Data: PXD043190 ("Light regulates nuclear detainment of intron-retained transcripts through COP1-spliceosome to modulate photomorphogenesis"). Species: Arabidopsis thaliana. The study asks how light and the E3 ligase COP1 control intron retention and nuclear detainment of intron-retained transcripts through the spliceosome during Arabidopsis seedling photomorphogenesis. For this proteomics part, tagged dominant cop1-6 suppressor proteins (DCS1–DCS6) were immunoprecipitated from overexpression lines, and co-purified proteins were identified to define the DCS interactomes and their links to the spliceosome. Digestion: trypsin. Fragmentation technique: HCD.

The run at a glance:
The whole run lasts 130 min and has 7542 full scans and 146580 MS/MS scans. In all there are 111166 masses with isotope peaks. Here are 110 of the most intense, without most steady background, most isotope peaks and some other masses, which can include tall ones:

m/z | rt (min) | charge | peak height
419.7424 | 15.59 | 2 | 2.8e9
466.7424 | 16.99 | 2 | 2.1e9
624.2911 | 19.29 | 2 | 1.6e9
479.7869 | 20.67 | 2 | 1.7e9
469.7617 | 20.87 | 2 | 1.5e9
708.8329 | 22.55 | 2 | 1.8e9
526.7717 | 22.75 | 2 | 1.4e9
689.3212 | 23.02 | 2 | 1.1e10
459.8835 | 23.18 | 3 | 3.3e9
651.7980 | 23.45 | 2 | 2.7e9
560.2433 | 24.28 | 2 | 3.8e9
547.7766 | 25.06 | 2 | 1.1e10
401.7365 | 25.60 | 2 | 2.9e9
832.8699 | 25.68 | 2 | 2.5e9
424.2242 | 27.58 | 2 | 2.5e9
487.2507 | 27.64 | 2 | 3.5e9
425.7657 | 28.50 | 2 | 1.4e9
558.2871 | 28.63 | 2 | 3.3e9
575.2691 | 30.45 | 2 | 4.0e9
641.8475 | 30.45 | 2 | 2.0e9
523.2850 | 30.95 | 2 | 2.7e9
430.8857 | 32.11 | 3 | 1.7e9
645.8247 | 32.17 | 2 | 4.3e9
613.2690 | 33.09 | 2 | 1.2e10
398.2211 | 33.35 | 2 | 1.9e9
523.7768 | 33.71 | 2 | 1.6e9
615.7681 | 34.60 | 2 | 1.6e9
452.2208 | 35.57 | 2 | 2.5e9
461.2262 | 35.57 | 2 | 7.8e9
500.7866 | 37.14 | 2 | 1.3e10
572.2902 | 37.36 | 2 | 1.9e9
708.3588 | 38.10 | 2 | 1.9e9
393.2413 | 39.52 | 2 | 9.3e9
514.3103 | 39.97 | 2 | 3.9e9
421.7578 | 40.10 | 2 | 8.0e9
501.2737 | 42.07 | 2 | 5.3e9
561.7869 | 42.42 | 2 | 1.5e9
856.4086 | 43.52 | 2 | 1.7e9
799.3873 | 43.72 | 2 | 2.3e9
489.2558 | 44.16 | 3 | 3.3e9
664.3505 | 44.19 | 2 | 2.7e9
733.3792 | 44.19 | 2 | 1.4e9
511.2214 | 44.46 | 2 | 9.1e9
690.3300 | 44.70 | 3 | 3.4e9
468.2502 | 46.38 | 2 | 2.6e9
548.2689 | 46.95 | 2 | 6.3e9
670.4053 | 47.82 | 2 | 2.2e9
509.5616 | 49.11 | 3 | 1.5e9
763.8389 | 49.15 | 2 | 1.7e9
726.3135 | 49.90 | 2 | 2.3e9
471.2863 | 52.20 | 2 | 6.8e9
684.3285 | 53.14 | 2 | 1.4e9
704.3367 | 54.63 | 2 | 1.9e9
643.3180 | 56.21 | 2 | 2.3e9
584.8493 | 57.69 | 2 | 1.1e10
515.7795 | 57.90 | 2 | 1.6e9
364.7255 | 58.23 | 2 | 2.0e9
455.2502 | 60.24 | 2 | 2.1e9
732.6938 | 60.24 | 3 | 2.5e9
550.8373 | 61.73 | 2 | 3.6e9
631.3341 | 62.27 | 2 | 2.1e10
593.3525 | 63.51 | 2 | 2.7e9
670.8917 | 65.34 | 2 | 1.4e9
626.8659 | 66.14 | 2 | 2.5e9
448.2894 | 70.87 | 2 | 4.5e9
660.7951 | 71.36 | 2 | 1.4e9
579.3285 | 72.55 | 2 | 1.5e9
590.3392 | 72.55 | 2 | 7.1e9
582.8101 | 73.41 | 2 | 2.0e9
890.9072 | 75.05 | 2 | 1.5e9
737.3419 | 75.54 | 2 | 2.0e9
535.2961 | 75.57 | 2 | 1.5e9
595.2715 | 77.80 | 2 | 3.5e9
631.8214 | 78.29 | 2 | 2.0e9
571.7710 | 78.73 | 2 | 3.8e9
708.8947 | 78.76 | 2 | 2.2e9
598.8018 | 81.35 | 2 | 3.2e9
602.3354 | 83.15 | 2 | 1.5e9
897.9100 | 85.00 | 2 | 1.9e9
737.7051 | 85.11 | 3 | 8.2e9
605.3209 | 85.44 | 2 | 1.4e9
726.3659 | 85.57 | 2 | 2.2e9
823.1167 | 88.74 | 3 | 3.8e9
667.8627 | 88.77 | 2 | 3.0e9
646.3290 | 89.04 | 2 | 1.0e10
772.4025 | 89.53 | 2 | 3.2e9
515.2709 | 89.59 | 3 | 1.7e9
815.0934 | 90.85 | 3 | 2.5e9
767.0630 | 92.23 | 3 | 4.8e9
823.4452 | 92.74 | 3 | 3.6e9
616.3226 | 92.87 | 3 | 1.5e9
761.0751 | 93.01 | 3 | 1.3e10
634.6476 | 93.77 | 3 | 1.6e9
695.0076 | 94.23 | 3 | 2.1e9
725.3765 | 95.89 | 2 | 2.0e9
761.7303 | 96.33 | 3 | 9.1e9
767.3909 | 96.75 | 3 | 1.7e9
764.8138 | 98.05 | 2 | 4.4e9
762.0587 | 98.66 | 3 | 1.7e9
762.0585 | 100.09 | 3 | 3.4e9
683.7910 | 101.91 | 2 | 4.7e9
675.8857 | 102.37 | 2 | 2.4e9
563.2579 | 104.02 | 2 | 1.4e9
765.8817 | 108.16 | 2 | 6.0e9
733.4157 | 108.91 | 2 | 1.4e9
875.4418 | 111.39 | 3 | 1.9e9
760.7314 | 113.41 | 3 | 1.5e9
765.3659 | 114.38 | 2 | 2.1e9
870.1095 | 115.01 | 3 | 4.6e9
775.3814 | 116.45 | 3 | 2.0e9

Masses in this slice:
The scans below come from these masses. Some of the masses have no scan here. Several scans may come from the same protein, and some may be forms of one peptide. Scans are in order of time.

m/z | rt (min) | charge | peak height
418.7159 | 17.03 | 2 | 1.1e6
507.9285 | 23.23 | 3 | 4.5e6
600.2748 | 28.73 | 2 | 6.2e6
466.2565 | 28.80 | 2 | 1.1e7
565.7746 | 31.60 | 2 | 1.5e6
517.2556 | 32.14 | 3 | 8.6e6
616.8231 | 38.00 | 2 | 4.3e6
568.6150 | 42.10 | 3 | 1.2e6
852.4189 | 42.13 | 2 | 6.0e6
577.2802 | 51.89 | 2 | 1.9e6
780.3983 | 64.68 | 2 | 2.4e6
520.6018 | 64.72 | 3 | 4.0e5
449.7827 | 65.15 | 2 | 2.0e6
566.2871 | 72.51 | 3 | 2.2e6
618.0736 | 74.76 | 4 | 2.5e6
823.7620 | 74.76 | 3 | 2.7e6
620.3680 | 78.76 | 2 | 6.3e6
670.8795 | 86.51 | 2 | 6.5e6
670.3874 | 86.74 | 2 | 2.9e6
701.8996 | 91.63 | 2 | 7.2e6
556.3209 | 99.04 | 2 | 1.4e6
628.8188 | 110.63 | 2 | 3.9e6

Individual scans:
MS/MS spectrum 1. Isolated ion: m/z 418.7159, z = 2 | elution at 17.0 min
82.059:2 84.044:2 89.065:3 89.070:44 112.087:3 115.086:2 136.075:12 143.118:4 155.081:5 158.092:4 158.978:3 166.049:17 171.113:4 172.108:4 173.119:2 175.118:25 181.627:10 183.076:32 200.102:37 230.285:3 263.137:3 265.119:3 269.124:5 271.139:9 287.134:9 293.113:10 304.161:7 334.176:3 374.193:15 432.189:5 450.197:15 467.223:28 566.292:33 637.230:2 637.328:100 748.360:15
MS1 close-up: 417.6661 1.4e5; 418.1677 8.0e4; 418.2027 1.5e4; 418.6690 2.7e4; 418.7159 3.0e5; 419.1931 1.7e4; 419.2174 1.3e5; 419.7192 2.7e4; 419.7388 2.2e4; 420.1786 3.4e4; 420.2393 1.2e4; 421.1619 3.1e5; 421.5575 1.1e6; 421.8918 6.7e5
Ranked matches:
#1 AQAVYER: 99%
Ions assigned:
m/z 637.328: y5
m/z 200.102: b2
m/z 566.292: y4
m/z 183.076: b2-17
m/z 467.223: y3
m/z 175.118: y1
m/z 374.193: y6-18(2+)
m/z 748.360: y6-17
m/z 450.197: y3-17
m/z 136.075: immonium Y
m/z 293.113: internal YE
m/z 271.139: b3
m/z 287.134: y2-17
m/z 304.161: y2
m/z 172.108: a2
m/z 171.113: internal AV
m/z 158.092: y1-17
m/z 143.118: internal AV-28
m/z 265.119: internal YE-28
m/z 112.087: immonium R-17
m/z 334.176: internal AVY
m/z 263.137: internal VY
m/z 84.044: immonium E-18

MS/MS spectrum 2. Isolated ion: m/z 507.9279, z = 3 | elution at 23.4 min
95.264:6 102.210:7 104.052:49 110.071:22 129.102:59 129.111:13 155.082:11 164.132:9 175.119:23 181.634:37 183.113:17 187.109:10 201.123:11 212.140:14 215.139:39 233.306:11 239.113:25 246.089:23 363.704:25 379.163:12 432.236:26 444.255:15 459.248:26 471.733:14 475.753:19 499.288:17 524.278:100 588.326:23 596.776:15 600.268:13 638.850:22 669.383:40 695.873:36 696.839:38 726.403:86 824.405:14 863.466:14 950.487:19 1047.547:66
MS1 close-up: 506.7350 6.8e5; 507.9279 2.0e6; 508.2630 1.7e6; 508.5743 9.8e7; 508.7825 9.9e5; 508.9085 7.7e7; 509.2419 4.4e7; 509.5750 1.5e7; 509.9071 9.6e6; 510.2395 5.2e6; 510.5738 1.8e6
Ranked matches:
#1 MNTKPSHGPIHFR: 99%
Ions assigned:
m/z 524.278: y9(2+)
m/z 726.403: y6
m/z 1047.547: y9
m/z 104.052: immonium M
m/z 669.383: y5
m/z 695.873: y12(2+)
m/z 432.236: y7(2+)
m/z 459.248: y3
m/z 363.704: y6(2+)
m/z 588.326: y10(2+)
m/z 246.089: b2
m/z 175.119: y1
m/z 638.850: y11(2+)
m/z 110.071: immonium H
m/z 475.753: y8(2+)
m/z 950.487: y8
m/z 863.466: y7
m/z 155.082: internal GP

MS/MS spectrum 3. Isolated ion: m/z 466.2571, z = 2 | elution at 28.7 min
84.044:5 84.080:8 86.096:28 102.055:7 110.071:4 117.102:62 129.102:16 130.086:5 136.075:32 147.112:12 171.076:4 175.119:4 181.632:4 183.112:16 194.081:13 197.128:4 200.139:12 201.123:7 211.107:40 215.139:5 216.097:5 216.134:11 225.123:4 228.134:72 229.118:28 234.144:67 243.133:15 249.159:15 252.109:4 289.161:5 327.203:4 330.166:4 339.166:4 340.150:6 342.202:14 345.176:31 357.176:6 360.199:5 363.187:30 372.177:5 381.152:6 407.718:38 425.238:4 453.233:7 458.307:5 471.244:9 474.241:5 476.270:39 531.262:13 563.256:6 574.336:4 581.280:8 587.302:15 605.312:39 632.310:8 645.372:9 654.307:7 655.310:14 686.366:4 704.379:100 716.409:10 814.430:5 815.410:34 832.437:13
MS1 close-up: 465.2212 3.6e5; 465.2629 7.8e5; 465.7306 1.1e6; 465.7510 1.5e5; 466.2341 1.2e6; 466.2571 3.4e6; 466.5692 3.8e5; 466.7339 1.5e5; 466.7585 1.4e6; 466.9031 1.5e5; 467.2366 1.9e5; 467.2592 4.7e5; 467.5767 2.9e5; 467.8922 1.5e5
Ranked matches:
#1 VQVEIESK: 99%
Ions assigned:
m/z 704.379: y6
m/z 228.134: b2
m/z 234.144: y2
m/z 211.107: b2-17
m/z 476.270: y4
m/z 605.312: y5
m/z 407.718: y7-18(2+)
m/z 815.410: y7-17
m/z 345.176: y3-18
m/z 363.187: y3
m/z 229.118: internal VE
m/z 86.096: immonium L/I
m/z 129.102: y1-18
m/z 243.133: internal EI
m/z 587.302: y5-18
m/z 342.202: internal VEI
m/z 832.437: y7
m/z 147.112: y1
m/z 200.139: a2
m/z 216.134: y2-18
m/z 471.244: internal VEIE
m/z 84.080: immonium K-17
m/z 102.055: immonium E
m/z 201.123: internal VE-28
m/z 357.176: internal QVE
m/z 130.086: y1-17
m/z 84.044: immonium E-18
m/z 215.139: internal EI-28
m/z 372.177: internal EIE
m/z 814.430: y7-18
m/z 686.366: y6-18
m/z 225.123: internal EI-18
m/z 327.203: b3
m/z 330.166: internal IES
m/z 339.166: internal QVE-18

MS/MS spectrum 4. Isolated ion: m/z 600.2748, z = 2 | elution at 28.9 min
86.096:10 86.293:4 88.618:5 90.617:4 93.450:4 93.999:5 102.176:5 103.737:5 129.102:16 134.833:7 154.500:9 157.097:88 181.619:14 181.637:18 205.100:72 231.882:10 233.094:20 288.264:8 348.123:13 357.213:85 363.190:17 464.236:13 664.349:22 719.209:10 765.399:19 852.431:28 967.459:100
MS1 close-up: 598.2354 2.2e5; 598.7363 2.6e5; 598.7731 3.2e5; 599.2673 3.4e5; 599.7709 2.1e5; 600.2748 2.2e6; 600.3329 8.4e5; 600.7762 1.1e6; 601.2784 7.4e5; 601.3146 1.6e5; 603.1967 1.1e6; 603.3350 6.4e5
Ranked matches:
#1 TMDSTSLTSEK: 99%
Ions assigned:
m/z 967.459: y9
m/z 205.100: a2
m/z 852.431: y8
m/z 664.349: y6
m/z 233.094: b2
m/z 765.399: y7
m/z 363.190: y3
m/z 129.102: y1-18
m/z 464.236: y4
m/z 348.123: b3
m/z 86.096: immonium L/I

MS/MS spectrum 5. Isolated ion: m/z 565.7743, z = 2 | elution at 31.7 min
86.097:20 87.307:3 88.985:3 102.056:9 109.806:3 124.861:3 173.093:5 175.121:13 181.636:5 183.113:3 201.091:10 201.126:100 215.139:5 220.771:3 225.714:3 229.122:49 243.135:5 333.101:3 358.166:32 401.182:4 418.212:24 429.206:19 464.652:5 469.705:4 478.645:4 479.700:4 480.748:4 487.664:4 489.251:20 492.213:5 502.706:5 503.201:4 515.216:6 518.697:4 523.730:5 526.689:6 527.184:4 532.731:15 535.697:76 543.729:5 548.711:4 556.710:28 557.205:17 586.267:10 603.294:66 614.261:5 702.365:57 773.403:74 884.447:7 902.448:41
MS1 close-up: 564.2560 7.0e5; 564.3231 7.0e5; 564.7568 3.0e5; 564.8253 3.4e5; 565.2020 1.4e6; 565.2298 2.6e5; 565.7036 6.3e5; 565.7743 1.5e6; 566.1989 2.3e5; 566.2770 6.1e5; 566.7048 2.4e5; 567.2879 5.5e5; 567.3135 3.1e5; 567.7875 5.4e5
Ranked matches:
#1 DLEAVNAGGER: 99%
Ions assigned:
m/z 201.126: a2
m/z 773.403: y8
m/z 603.294: y6
m/z 702.365: y7
m/z 229.122: b2
m/z 902.448: y9
m/z 358.166: b3
m/z 418.212: y4
m/z 489.251: y5
m/z 86.097: immonium L/I
m/z 429.206: b4
m/z 175.121: y1
m/z 201.091: internal EA
m/z 586.267: y6-17
m/z 102.056: immonium E
m/z 173.093: internal EA-28
m/z 401.182: y4-17

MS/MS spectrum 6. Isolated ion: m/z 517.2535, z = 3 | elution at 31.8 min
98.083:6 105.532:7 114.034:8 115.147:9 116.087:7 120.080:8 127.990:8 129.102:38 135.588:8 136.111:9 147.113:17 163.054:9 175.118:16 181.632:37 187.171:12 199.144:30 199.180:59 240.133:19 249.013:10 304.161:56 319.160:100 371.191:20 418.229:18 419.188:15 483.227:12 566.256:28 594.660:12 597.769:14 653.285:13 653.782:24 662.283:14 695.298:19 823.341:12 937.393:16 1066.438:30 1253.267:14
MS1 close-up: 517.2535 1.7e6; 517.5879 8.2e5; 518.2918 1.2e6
Ranked matches:
#1 LIEKENQEFDER: 99%
Ions assigned:
m/z 199.180: a2
m/z 304.161: y2
m/z 1066.438: y8
m/z 566.256: y4
m/z 653.782: y10-17(2+)
m/z 695.298: y5
m/z 937.393: y7
m/z 175.118: y1
m/z 419.188: y3
m/z 662.283: y10(2+)
m/z 597.769: y9(2+)
m/z 653.285: y10-18(2+)
m/z 823.341: y6
m/z 120.080: immonium F

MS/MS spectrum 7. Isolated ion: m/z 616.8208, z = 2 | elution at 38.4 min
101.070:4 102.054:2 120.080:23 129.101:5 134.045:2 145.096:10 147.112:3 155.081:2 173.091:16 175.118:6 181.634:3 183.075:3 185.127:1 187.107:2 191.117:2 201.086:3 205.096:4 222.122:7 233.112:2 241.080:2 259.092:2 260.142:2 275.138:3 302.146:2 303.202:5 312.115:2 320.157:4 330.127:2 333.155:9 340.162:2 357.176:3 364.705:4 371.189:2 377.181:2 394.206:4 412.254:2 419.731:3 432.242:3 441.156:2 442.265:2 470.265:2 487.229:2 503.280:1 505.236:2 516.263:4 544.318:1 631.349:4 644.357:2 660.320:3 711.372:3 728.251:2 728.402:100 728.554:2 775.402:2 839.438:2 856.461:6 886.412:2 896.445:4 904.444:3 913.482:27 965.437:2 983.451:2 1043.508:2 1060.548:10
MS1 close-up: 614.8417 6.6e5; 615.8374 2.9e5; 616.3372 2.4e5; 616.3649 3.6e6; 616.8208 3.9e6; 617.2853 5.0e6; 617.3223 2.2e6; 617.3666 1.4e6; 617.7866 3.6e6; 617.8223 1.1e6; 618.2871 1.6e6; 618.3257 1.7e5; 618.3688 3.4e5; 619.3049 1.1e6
Ranked matches:
#1 TAFGQPSQQLR: 99%
Ions assigned:
m/z 728.402: y6
m/z 913.482: y8
m/z 120.080: immonium F
m/z 173.091: b2
m/z 1060.548: y9
m/z 145.096: a2
m/z 333.155: internal FGQ
m/z 175.118: y1
m/z 856.461: y7
m/z 320.157: b3
m/z 631.349: y5
m/z 205.096: internal FG
m/z 101.070: immonium Q
m/z 364.705: y6(2+)
m/z 711.372: y6-17
m/z 419.731: y7-18(2+)
m/z 155.081: b2-18
m/z 839.438: y7-17
m/z 302.146: b3-18
m/z 487.229: b5-18
m/z 505.236: b5
m/z 377.181: b4
m/z 544.318: y4

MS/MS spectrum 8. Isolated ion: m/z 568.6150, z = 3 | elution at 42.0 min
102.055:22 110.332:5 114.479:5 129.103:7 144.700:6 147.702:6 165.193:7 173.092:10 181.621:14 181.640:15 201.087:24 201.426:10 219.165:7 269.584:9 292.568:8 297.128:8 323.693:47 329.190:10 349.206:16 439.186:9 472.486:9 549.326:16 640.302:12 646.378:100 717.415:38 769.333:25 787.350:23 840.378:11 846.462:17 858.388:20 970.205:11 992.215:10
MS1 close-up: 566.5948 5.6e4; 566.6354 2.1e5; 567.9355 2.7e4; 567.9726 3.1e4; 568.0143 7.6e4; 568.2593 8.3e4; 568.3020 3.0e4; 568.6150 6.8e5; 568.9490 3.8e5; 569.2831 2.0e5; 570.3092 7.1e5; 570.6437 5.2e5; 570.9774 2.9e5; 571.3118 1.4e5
Ranked matches:
#1 QPETTTEAEAPSLTTK: 90%
Ions assigned:
m/z 646.378: y6
m/z 323.693: y6(2+)
m/z 717.415: y7
m/z 769.333: b7-18
m/z 201.087: internal EA
m/z 787.350: b7
m/z 102.055: immonium E
m/z 858.388: b8
m/z 846.462: y8
m/z 549.326: y5
m/z 349.206: y3
m/z 640.302: b6-18
m/z 840.378: b8-18
m/z 173.092: internal EA-28
m/z 439.186: b4-17
m/z 129.103: y1-18

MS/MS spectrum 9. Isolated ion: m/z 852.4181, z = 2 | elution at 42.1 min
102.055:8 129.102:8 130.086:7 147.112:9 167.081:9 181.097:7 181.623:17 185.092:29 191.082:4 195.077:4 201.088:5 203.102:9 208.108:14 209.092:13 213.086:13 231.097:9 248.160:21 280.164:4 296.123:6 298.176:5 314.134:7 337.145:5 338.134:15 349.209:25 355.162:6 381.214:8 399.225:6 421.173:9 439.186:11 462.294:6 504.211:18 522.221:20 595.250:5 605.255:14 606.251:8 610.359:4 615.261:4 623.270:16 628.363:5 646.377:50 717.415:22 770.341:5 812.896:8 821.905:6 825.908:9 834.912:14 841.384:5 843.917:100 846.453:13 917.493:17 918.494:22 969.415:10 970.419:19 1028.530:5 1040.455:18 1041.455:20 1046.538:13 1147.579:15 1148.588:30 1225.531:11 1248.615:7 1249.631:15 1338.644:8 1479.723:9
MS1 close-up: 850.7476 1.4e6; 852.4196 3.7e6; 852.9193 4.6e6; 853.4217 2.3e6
Same neutral mass as scan 8, at another charge and at about the same time. Shared peaks include that scan's y3, y6, y7 and y8.
Ranked matches:
#1 QPETTTEAEAPSLTTK: 99%
Ions assigned:
m/z 843.917: precursor-17(2+)
m/z 646.377: y6
m/z 185.092: internal PS
m/z 349.209: y3
m/z 717.415: y7
m/z 248.160: y2
m/z 1041.455: b10-18 13C
m/z 1040.455: b10-18
m/z 917.493: y9
m/z 1147.579: y11
m/z 338.134: b3-17
m/z 208.108: b2-18
m/z 209.092: b2-17
m/z 846.453: y8
m/z 1046.538: y10
m/z 213.086: internal ET-18
m/z 1225.531: b12-17
m/z 439.186: b4-17
m/z 969.415: b9-18
m/z 203.102: internal TT
m/z 231.097: internal ET
m/z 147.112: y1
m/z 167.081: internal PS-18
m/z 102.055: immonium E
m/z 129.102: y1-18
m/z 1248.615: y12
m/z 130.086: y1-17
m/z 399.225: internal PSLT
m/z 462.294: y4
m/z 355.162: b3
m/z 1028.530: y10-18
m/z 628.363: y6-18
m/z 201.088: internal EA
m/z 298.176: internal PSL
m/z 337.145: b3-18
m/z 280.164: internal PSL-18

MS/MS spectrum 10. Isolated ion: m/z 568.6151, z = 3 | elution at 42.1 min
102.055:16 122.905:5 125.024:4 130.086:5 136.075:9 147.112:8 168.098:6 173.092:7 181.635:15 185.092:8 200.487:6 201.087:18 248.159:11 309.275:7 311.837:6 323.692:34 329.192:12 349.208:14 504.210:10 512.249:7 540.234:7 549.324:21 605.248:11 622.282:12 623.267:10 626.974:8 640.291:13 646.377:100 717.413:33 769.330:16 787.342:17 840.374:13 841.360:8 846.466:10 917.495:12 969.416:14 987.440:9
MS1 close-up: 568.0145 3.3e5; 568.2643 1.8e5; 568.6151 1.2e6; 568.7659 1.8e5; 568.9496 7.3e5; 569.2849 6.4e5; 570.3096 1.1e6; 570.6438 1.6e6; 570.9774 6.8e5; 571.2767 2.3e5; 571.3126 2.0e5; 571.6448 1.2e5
Same precursor as scan 8 and at about the same time. Recurring here: scan 8's b7, y3, y5, y6, y6(2+), y7 and y8.
Ranked matches:
#1 QPETTTEAEAPSLTTK: 99%
Ions assigned:
m/z 646.377: y6
m/z 323.692: y6(2+)
m/z 717.413: y7
m/z 549.324: y5
m/z 201.087: internal EA
m/z 787.342: b7
m/z 769.330: b7-18
m/z 102.055: immonium E
m/z 349.208: y3
m/z 969.416: b9-18
m/z 640.291: b6-18
m/z 840.374: b8-18
m/z 917.495: y9
m/z 248.159: y2
m/z 846.466: y8
m/z 841.360: b8-17
m/z 147.112: y1
m/z 185.092: internal PS
m/z 540.234: b5-17
m/z 173.092: internal EA-28
m/z 130.086: y1-17

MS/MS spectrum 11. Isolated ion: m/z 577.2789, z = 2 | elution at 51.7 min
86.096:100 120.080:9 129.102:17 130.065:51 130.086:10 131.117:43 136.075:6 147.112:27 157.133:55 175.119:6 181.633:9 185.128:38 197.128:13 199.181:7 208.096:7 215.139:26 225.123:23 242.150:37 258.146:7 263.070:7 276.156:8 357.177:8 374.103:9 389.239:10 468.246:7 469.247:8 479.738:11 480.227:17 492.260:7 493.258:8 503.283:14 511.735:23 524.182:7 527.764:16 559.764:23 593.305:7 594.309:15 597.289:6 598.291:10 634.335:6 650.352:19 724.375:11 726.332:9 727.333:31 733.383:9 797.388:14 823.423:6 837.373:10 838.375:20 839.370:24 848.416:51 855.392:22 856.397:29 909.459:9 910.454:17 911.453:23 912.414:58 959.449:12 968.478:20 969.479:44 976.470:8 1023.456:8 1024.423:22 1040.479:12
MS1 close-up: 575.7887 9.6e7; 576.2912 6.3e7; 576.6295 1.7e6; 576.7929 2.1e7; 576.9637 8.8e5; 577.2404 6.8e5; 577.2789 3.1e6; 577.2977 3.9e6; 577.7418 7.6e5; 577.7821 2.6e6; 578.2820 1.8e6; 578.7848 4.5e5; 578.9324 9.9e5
Ranked matches:
#1 LQDM(ox)FNLEK: 99%
Ions assigned:
m/z 86.096: immonium L/I
m/z 912.414: y7
m/z 848.416: y7-64
m/z 242.150: b2
m/z 147.112: y1
m/z 511.735: y8-18(2+)
m/z 225.123: b2-17
m/z 650.352: y5
m/z 129.102: y1-18
m/z 797.388: y6
m/z 503.283: y4
m/z 1040.479: y8
m/z 130.086: y1-17
m/z 389.239: y3
m/z 120.080: immonium F
m/z 276.156: y2
m/z 976.470: y8-64
m/z 357.177: b3
m/z 524.182: internal DM(ox)FN
m/z 258.146: y2-18

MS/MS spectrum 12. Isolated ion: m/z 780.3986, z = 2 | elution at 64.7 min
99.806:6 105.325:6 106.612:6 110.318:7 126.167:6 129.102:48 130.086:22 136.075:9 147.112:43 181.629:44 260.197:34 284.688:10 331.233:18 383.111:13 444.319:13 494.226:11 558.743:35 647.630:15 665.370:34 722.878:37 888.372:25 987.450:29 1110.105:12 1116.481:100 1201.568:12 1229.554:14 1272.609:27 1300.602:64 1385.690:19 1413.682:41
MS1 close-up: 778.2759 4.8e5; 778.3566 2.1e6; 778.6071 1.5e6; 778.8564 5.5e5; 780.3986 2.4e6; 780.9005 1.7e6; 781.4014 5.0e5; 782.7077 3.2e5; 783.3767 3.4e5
Ranked matches:
#1 DDATREEAVELALK: 99%
Ions assigned:
m/z 1116.481: b10
m/z 1300.602: b12
m/z 129.102: y1-18
m/z 147.112: y1
m/z 1413.682: b13
m/z 722.878: y13(2+)
m/z 558.743: b10(2+)
m/z 260.197: y2
m/z 665.370: y12(2+)
m/z 987.450: b9
m/z 1272.609: a12
m/z 888.372: b8
m/z 130.086: y1-17
m/z 1385.690: a13
m/z 331.233: y3
m/z 1229.554: b11
m/z 444.319: y4
m/z 1201.568: a11
m/z 494.226: b9(2+)

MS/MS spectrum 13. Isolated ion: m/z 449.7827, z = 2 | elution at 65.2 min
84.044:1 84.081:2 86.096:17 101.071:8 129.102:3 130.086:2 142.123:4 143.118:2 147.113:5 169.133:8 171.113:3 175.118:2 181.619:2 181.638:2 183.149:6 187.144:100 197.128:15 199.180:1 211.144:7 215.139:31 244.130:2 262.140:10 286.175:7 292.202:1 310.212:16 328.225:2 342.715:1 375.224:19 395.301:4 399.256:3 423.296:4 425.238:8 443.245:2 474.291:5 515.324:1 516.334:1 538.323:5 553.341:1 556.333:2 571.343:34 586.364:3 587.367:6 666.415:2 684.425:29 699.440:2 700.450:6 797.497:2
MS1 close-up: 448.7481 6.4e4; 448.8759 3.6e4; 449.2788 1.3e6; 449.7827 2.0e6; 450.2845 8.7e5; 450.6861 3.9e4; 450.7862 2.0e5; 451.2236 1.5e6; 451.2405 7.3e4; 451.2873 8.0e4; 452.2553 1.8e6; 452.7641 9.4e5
Ranked matches:
#1 TILPVIDK: 99%
Ions assigned:
m/z 187.144: a2
m/z 571.343: y5
m/z 215.139: b2
m/z 684.425: y6
m/z 375.224: y3
m/z 86.096: immonium L/I
m/z 310.212: b3-18
m/z 197.128: b2-18
m/z 262.140: y2
m/z 425.238: internal PVID
m/z 211.144: internal LP
m/z 286.175: y5(2+)
m/z 183.149: internal LP-28
m/z 147.113: y1
m/z 474.291: y4
m/z 423.296: internal ILPV
m/z 129.102: y1-18
m/z 399.256: y7(2+)
m/z 666.415: y6-18
m/z 130.086: y1-17
m/z 244.130: y2-18
m/z 328.225: b3
m/z 84.081: immonium K-17
m/z 342.715: y6(2+)
m/z 553.341: y5-18

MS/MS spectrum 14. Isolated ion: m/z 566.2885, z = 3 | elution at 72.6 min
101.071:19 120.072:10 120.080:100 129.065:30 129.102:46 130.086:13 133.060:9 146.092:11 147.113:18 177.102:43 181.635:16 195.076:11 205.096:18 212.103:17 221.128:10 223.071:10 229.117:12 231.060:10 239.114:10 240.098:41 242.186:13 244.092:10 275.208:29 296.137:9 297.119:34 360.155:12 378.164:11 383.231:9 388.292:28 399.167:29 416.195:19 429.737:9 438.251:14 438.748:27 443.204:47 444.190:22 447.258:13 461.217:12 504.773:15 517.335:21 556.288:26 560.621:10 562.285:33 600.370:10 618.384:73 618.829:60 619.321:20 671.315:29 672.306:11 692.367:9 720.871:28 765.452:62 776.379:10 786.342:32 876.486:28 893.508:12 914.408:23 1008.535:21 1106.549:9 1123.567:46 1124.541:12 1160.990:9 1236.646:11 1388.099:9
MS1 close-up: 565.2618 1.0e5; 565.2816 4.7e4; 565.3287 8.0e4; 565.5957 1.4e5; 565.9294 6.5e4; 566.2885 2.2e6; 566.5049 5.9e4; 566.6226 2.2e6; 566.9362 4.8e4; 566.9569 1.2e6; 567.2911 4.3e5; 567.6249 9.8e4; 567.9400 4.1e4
Ranked matches:
#1 QQGFLDDQFTELKK: 99%
Ions assigned:
m/z 120.080: immonium F
m/z 618.384: y5
m/z 765.452: y6
m/z 618.829: y10(2+)
m/z 443.204: b4-18
m/z 129.102: y1-18
m/z 1123.567: y9
m/z 177.102: internal GF-28
m/z 240.098: b2-17
m/z 297.119: b3-17
m/z 562.285: y9(2+)
m/z 786.342: b7-18
m/z 275.208: y2
m/z 671.315: b6-18
m/z 876.486: y7-17
m/z 388.292: y3
m/z 720.871: y12(2+)
m/z 438.748: y7-17(2+)
m/z 556.288: b5-18
m/z 914.408: b8-18
m/z 444.190: b4-17
m/z 1008.535: y8
m/z 517.335: y4
m/z 101.071: a1
m/z 147.113: y1
m/z 205.096: internal GF
m/z 504.773: y8(2+)
m/z 438.251: y7-18(2+)
m/z 447.258: y7(2+)
m/z 242.186: internal LK
m/z 130.086: y1-17
m/z 360.155: internal FTE-18
m/z 893.508: y7
m/z 461.217: b4
m/z 229.117: internal LD
m/z 672.306: b6-17
m/z 1236.646: y10
m/z 378.164: internal FTE
m/z 239.114: b2-18
m/z 231.060: internal DD
m/z 600.370: y5-18
m/z 560.621: precursor-17(3+)
m/z 244.092: internal DQ
m/z 1106.549: y9-17
m/z 692.367: y11(2+)
m/z 383.231: y6(2+)
m/z 296.137: b3-18

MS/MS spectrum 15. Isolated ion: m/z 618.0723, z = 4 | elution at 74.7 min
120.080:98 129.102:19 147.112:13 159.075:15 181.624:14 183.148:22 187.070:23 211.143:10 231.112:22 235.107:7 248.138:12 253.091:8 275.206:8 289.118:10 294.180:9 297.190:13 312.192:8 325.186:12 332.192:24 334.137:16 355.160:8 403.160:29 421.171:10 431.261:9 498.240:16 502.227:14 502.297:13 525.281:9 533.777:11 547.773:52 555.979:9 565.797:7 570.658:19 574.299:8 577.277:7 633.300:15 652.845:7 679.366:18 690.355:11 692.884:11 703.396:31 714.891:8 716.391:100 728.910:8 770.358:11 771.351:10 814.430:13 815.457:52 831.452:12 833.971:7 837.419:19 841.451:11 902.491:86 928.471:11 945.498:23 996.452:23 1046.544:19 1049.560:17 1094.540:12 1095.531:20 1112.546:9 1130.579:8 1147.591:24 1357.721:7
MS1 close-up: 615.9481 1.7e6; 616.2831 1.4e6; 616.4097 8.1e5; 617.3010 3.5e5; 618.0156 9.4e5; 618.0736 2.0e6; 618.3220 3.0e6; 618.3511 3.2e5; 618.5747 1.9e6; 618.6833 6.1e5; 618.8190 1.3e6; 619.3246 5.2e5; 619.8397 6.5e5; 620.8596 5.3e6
Ranked matches:
#1 QFFIDHPGAVPITTNQGEELKK: 90%
Ions assigned:
m/z 120.080: immonium F
m/z 547.773: b10-18(2+)
m/z 703.396: y6
m/z 1147.591: y10
m/z 945.498: y8
m/z 996.452: b9-17
m/z 183.148: internal PI-28
m/z 1095.531: b10-17
m/z 129.102: y1-18
m/z 1046.544: y9
m/z 679.366: y12(2+)
m/z 498.240: b9-18(2+)
m/z 633.300: b5-18
m/z 147.112: y1
m/z 814.430: y7-17
m/z 248.138: a2
m/z 831.452: y7
m/z 325.186: internal PGAV
m/z 1094.540: b10-18
m/z 770.358: b6-18
m/z 928.471: y8-17
m/z 841.451: y16(2+)
m/z 771.351: b6-17
m/z 211.143: internal PI
m/z 294.180: internal PIT-18
m/z 1112.546: b10
m/z 253.091: internal DH
m/z 312.192: internal PIT
m/z 275.206: y2
m/z 728.910: y13(2+)
m/z 574.299: y10(2+)
m/z 1357.721: y12
m/z 652.845: b12-18(2+)
Further peaks fit a co-eluting peptide: DAFSVVDAVGQK/2 at m/z 618.32, with b2 187.070, y3 332.192, b3 334.137, b4 421.171, y4 431.261, y5 502.297, y7 716.391, y8 815.457, y9 902.491, y10 1049.560

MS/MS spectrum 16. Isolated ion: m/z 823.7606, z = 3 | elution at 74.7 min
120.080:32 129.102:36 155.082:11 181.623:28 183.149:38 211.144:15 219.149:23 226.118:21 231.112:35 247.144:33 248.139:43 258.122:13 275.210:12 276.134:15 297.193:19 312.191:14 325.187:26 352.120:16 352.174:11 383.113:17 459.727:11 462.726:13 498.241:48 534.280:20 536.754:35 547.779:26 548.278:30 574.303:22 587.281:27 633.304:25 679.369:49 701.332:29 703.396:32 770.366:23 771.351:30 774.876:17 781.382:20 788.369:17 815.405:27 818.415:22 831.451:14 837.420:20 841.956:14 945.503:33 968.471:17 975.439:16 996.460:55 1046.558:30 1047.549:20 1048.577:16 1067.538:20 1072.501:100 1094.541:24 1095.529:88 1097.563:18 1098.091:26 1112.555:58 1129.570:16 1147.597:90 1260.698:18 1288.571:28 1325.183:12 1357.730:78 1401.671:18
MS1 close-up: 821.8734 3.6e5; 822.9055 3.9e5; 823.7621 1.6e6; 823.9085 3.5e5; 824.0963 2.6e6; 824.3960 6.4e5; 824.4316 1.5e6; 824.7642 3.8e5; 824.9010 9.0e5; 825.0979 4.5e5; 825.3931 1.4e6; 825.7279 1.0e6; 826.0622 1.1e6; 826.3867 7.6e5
The same neutral mass as scan 15, in a different charge state and at about the same time. Shared peaks include scan 15's y6, y7, y8, y9, y10, y10(2+), y12 and y12(2+).
Ranked matches:
#1 QFFIDHPGAVPITTNQGEELKK: 90%
Ions assigned:
m/z 1147.597: y10
m/z 1095.529: b10-17
m/z 1357.730: y12
m/z 1112.555: b10
m/z 996.460: b9-17
m/z 679.369: y12(2+)
m/z 498.241: b9-18(2+)
m/z 248.139: a2
m/z 183.149: internal PI-28
m/z 129.102: y1-18
m/z 945.503: y8
m/z 703.396: y6
m/z 120.080: immonium F
m/z 1046.558: y9
m/z 548.278: b10-18(2+) 13C
m/z 771.351: b6-17
m/z 325.187: internal PGAV
m/z 547.779: b10-18(2+)
m/z 633.304: b5-18
m/z 1094.541: b10-18
m/z 770.366: b6-18
m/z 574.303: y10(2+)
m/z 226.118: internal PGA
m/z 1097.563: y20(2+)
m/z 1260.698: y11
m/z 788.369: b6
m/z 968.471: b18-17(2+)
m/z 1129.570: y10-18
m/z 276.134: b2
m/z 211.144: internal PI
m/z 831.451: y7
m/z 312.191: internal PIT
m/z 462.726: b8-18(2+)
m/z 258.122: b2-18
m/z 275.210: y2
m/z 155.082: internal PG

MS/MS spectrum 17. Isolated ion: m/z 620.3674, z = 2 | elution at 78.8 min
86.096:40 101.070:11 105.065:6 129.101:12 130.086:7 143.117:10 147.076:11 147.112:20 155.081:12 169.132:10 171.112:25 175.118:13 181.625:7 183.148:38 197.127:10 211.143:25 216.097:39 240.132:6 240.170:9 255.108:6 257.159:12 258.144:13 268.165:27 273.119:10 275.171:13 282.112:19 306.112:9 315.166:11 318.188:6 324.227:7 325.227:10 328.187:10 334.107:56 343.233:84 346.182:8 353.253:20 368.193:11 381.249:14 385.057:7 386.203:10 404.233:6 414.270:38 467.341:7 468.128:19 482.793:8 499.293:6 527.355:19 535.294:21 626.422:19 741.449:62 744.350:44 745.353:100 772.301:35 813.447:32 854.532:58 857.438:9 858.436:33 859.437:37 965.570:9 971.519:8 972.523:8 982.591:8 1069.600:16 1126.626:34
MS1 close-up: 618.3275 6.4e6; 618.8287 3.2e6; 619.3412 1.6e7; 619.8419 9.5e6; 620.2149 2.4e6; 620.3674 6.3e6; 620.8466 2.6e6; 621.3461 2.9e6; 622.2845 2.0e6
Ranked matches:
#1 LGSQLDVLAPVK: 99%
Ions assigned:
m/z 343.233: y3
m/z 741.449: y7
m/z 854.532: y8
m/z 86.096: immonium L/I
m/z 414.270: y4
m/z 171.112: b2
m/z 147.112: y1
m/z 626.422: y6
m/z 527.355: y5
m/z 258.144: b3
m/z 129.101: y1-18
m/z 368.193: b4-18
m/z 101.070: immonium Q
m/z 386.203: b4
m/z 273.119: internal GSQ
m/z 143.117: a2
m/z 328.187: internal LDV
m/z 965.570: y9-17
m/z 482.793: y9-18(2+)
m/z 982.591: y9
m/z 130.086: y1-17
m/z 255.108: internal GSQ-18
m/z 240.132: b3-18
Further peaks fit a co-eluting peptide: IGPILPEDIDR/2 at m/z 619.34, with y1 175.118, b3 268.165, b4 381.249, y6 744.350, y7 857.438

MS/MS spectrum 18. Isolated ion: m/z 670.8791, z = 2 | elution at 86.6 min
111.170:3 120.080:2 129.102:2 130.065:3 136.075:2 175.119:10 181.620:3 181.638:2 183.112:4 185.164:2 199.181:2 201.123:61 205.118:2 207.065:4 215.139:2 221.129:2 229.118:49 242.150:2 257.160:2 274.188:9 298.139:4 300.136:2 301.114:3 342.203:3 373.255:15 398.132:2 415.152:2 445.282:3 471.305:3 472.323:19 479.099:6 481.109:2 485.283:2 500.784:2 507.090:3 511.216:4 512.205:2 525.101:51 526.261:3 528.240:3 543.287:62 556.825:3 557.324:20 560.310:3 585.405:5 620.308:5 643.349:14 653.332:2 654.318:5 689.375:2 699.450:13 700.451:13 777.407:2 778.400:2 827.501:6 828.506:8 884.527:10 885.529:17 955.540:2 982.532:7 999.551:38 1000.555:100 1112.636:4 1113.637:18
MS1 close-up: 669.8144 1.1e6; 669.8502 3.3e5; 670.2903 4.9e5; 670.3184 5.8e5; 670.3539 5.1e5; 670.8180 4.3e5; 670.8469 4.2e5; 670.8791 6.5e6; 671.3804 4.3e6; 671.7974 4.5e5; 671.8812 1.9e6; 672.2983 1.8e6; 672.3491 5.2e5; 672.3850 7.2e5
Ranked matches:
#1 DLLN(deam)GQNIVVVR: 95%
Ions assigned:
m/z 201.123: a2
m/z 229.118: b2
m/z 999.551: y9
m/z 472.323: y4
m/z 373.255: y3
m/z 699.450: y6
m/z 175.119: y1
m/z 884.527: y8
m/z 274.188: y2
m/z 982.532: y9-17
m/z 827.501: y7
m/z 585.405: y5
m/z 1112.636: y10
m/z 301.114: internal N(deam)GQ
m/z 556.825: y10(2+)
m/z 342.203: b3
m/z 257.160: y2-17

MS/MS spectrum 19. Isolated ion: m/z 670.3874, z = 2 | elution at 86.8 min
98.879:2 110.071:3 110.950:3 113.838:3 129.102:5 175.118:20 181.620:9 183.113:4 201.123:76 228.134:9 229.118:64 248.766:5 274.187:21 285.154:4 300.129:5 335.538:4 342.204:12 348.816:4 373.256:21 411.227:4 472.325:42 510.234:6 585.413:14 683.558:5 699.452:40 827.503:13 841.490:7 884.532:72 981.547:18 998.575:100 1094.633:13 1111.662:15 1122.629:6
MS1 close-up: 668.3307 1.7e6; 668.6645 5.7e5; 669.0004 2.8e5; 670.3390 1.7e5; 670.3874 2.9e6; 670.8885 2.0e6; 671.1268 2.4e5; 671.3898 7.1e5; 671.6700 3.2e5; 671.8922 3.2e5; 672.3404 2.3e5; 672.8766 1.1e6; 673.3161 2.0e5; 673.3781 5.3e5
Relative to scan 18, this peptide measures about 0.98 Da lighter. Shared peaks include that scan's y1, y2, y3, y4, y5, y6, y7 and y8. Moved by the same mass: scan 18's y9 to 998.575, y10 to 1111.662.
Ranked matches:
#1 DLLNGQNIVVVR: 99%
Ions assigned:
m/z 998.575: y9
m/z 201.123: a2
m/z 884.532: y8
m/z 229.118: b2
m/z 472.325: y4
m/z 699.452: y6
m/z 274.187: y2
m/z 373.256: y3
m/z 175.118: y1
m/z 981.547: y9-17
m/z 1111.662: y10
m/z 585.413: y5
m/z 827.503: y7
m/z 1094.633: y10-17
m/z 342.204: b3
m/z 228.134: internal LN
m/z 300.129: internal NGQ
m/z 285.154: internal LNG

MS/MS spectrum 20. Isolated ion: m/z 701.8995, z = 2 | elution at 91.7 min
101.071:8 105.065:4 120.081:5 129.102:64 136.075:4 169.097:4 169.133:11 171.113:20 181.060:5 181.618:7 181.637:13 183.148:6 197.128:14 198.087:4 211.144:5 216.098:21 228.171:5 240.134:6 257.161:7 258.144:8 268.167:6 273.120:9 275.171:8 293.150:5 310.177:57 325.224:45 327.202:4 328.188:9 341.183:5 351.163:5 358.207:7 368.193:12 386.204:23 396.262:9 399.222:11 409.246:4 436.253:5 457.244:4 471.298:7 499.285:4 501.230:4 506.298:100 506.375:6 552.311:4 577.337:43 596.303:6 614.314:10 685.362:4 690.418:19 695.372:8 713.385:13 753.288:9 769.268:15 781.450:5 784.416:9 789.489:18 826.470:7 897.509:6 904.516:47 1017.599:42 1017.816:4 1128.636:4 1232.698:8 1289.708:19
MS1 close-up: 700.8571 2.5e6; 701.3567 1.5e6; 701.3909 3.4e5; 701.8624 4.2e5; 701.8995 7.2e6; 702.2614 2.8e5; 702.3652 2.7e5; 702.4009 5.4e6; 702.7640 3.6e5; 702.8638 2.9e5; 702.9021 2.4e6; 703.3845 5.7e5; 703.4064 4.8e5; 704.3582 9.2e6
Relative to scan 17, the neutral mass is about 163.06 Da heavier. The peaks in common include scan 17's b2, b3 and b4. Shifted by that mass: scan 17's y1 to 310.177 (y2 here), y3 to 506.298 (y4 here), y4 to 577.337 (y5 here), y5 to 690.418 (y6 here), y6 to 789.489 (y7 here).
Ranked matches:
#1 LGSQLDVLAPVKY: 99%
Ions assigned:
m/z 506.298: y4
m/z 310.177: y2
m/z 904.516: y8
m/z 325.224: internal PVK
m/z 577.337: y5
m/z 1017.599: y9
m/z 386.204: b4
m/z 216.098: internal SQ
m/z 171.113: b2
m/z 690.418: y6
m/z 1289.708: y12
m/z 789.489: y7
m/z 197.128: internal PV
m/z 713.385: b7
m/z 368.193: b4-18
m/z 169.133: internal PV-28
m/z 399.222: internal DVLA
m/z 614.314: b6
m/z 273.120: internal GSQ
m/z 396.262: internal APVK
m/z 328.188: internal LDV
m/z 1232.698: y11
m/z 695.372: b7-18
m/z 258.144: b3
m/z 101.071: immonium Q
m/z 358.207: a4
m/z 826.470: b8
m/z 596.303: b6-18
m/z 268.167: internal APV
m/z 897.509: b9
m/z 240.134: b3-18
m/z 228.171: internal VK
m/z 293.150: y2-17
m/z 198.087: internal SQ-18
m/z 136.075: immonium Y
m/z 499.285: b5
m/z 1128.636: y10-17
m/z 169.097: internal AP
m/z 409.246: y3

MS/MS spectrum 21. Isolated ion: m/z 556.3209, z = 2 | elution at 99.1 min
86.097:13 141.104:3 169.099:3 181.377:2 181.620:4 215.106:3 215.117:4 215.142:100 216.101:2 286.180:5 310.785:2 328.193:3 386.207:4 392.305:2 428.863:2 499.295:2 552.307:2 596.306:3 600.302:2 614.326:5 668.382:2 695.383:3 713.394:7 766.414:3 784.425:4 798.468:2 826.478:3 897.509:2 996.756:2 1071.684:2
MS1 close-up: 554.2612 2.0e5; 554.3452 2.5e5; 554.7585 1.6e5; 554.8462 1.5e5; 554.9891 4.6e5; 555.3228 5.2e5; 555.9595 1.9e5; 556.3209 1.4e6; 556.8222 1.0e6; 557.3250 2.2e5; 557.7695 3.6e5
Relative to scan 17, the neutral mass is about 128.09 Da lighter. Recurring here: scan 17's b4. Moved by the same mass: that scan's y3 to 215.142 (y2 here), y4 to 286.180 (y3 here).
Ranked matches:
#1 LGSQLDVLAPV: 99%
Ions assigned:
m/z 215.142: y2
m/z 86.097: immonium L/I
m/z 713.394: b7
m/z 286.180: y3
m/z 614.326: b6
m/z 386.207: b4
m/z 328.193: internal LDV
m/z 695.383: b7-18
m/z 826.478: b8
m/z 215.106: internal DV
m/z 141.104: internal AP-28
m/z 169.099: internal AP
m/z 499.295: b5
m/z 216.101: internal SQ
m/z 897.509: b9

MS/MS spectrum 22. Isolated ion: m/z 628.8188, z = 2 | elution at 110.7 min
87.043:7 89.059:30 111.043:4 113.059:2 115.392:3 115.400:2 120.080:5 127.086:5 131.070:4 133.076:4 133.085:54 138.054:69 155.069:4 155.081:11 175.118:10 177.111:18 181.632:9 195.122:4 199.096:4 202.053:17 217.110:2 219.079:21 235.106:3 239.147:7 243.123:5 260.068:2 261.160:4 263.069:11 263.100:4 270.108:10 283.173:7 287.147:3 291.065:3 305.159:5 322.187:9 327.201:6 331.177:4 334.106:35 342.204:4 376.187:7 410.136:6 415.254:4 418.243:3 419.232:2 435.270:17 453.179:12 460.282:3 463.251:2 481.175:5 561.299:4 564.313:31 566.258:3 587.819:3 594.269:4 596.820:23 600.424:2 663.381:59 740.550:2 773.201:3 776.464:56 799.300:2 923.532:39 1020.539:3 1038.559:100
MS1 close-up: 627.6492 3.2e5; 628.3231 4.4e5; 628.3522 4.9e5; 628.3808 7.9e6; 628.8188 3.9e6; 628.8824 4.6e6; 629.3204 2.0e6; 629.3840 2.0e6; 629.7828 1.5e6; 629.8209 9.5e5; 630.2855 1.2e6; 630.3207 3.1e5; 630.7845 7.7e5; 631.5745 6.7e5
Ranked matches:
#1 AM(ox)DFLVELFR: 99%
Ions assigned:
m/z 1038.559: y8
m/z 663.381: y5
m/z 776.464: y6
m/z 923.532: y7
m/z 334.106: b3
m/z 564.313: y4
m/z 596.820: precursor-64(2+)
m/z 219.079: b2
m/z 435.270: y3
m/z 453.179: a4
m/z 155.081: b2-64
m/z 263.069: internal M(ox)D
m/z 270.108: b3-64
m/z 175.118: y1
m/z 322.187: y2
m/z 376.187: internal DFL
m/z 410.136: internal M(ox)DF
m/z 120.080: immonium F
m/z 481.175: b4
m/z 305.159: y2-17
m/z 263.100: internal DF
m/z 342.204: internal LVE
m/z 261.160: internal FL
m/z 1020.539: y8-18
m/z 418.243: y3-17
m/z 235.106: internal DF-28

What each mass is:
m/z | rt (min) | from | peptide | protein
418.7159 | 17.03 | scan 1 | AQAVYER | RPL13AA
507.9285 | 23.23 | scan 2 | MNTKPSHGPIHFR | RPL13AA (or a close relative)
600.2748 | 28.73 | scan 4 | TMDSTSLTSEK | PAC1
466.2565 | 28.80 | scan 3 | VQVEIESK | GLTP1
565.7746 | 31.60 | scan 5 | DLEAVNAGGER | CHR11
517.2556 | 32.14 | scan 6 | LIEKENQEFDER | CHR11 (or a close relative)
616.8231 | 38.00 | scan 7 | TAFGQPSQQLR | psbN
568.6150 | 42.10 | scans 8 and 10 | QPETTTEAEAPSLTTK | AT3G11930 protein (B9DG73)
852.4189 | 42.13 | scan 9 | QPETTTEAEAPSLTTK | AT3G11930 protein (B9DG73)
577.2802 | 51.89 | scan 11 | LQDM(ox)FNLEK | AHP2
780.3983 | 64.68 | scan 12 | DDATREEAVELALK | PAC1
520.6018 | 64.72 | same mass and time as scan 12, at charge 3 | DDATREEAVELALK | PAC1
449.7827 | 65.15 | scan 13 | TILPVIDK | GLTP1
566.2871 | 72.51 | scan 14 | QQGFLDDQFTELKK | AHP2
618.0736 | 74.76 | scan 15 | QFFIDHPGAVPITTNQGEELKK | ARAC5 (or a close relative)
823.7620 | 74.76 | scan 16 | QFFIDHPGAVPITTNQGEELKK | ARAC5 (or a close relative)
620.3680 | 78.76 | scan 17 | LGSQLDVLAPVK | RPL13AA (or a close relative)
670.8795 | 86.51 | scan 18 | DLLN(deam)GQNIVVVR | RPL13AA
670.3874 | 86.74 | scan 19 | DLLNGQNIVVVR | RPL13AA
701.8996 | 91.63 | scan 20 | LGSQLDVLAPVKY | RPL13AA (or a close relative)
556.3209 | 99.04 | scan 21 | LGSQLDVLAPV | RPL13AA (or a close relative)
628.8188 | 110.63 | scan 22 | AM(ox)DFLVELFR | GLTP1

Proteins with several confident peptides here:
- Scans 1, 2, 17, 18, 19, 20 and 21: 6 peptides of Large ribosomal subunit protein uL13z (RPL13AA, Q9SFU1). These scans cover residues 31-42, 67-79, 169-175 and 194-206 of its 206 residues. 4 of the peptides could also come from a close relative.
- Scans 3, 13 and 22: 3 peptides of Glycolipid transfer protein 1 (GLTP1, O22797). These scans cover residues 34-41, 78-85 and 103-112 of its 202 residues.
- Scans 4 and 12: 2 peptides of Proteasome subunit alpha type-4-A (PAC1, O81148). These scans cover residues 181-194 and 199-209 of its 250 residues.
- Scans 5 and 6: 2 peptides of ISWI chromatin-remodeling complex ATPase CHR11 (CHR11, Q8RWY3). These scans cover residues 440-450 and 1004-1015 of its 1056 residues. 1 of the peptides could also come from a close relative.
- Scans 11 and 14: 2 peptides of Histidine-containing phosphotransfer protein 2 (AHP2, Q9ZNV8). These scans cover residues 21-34 and 133-141 of its 156 residues.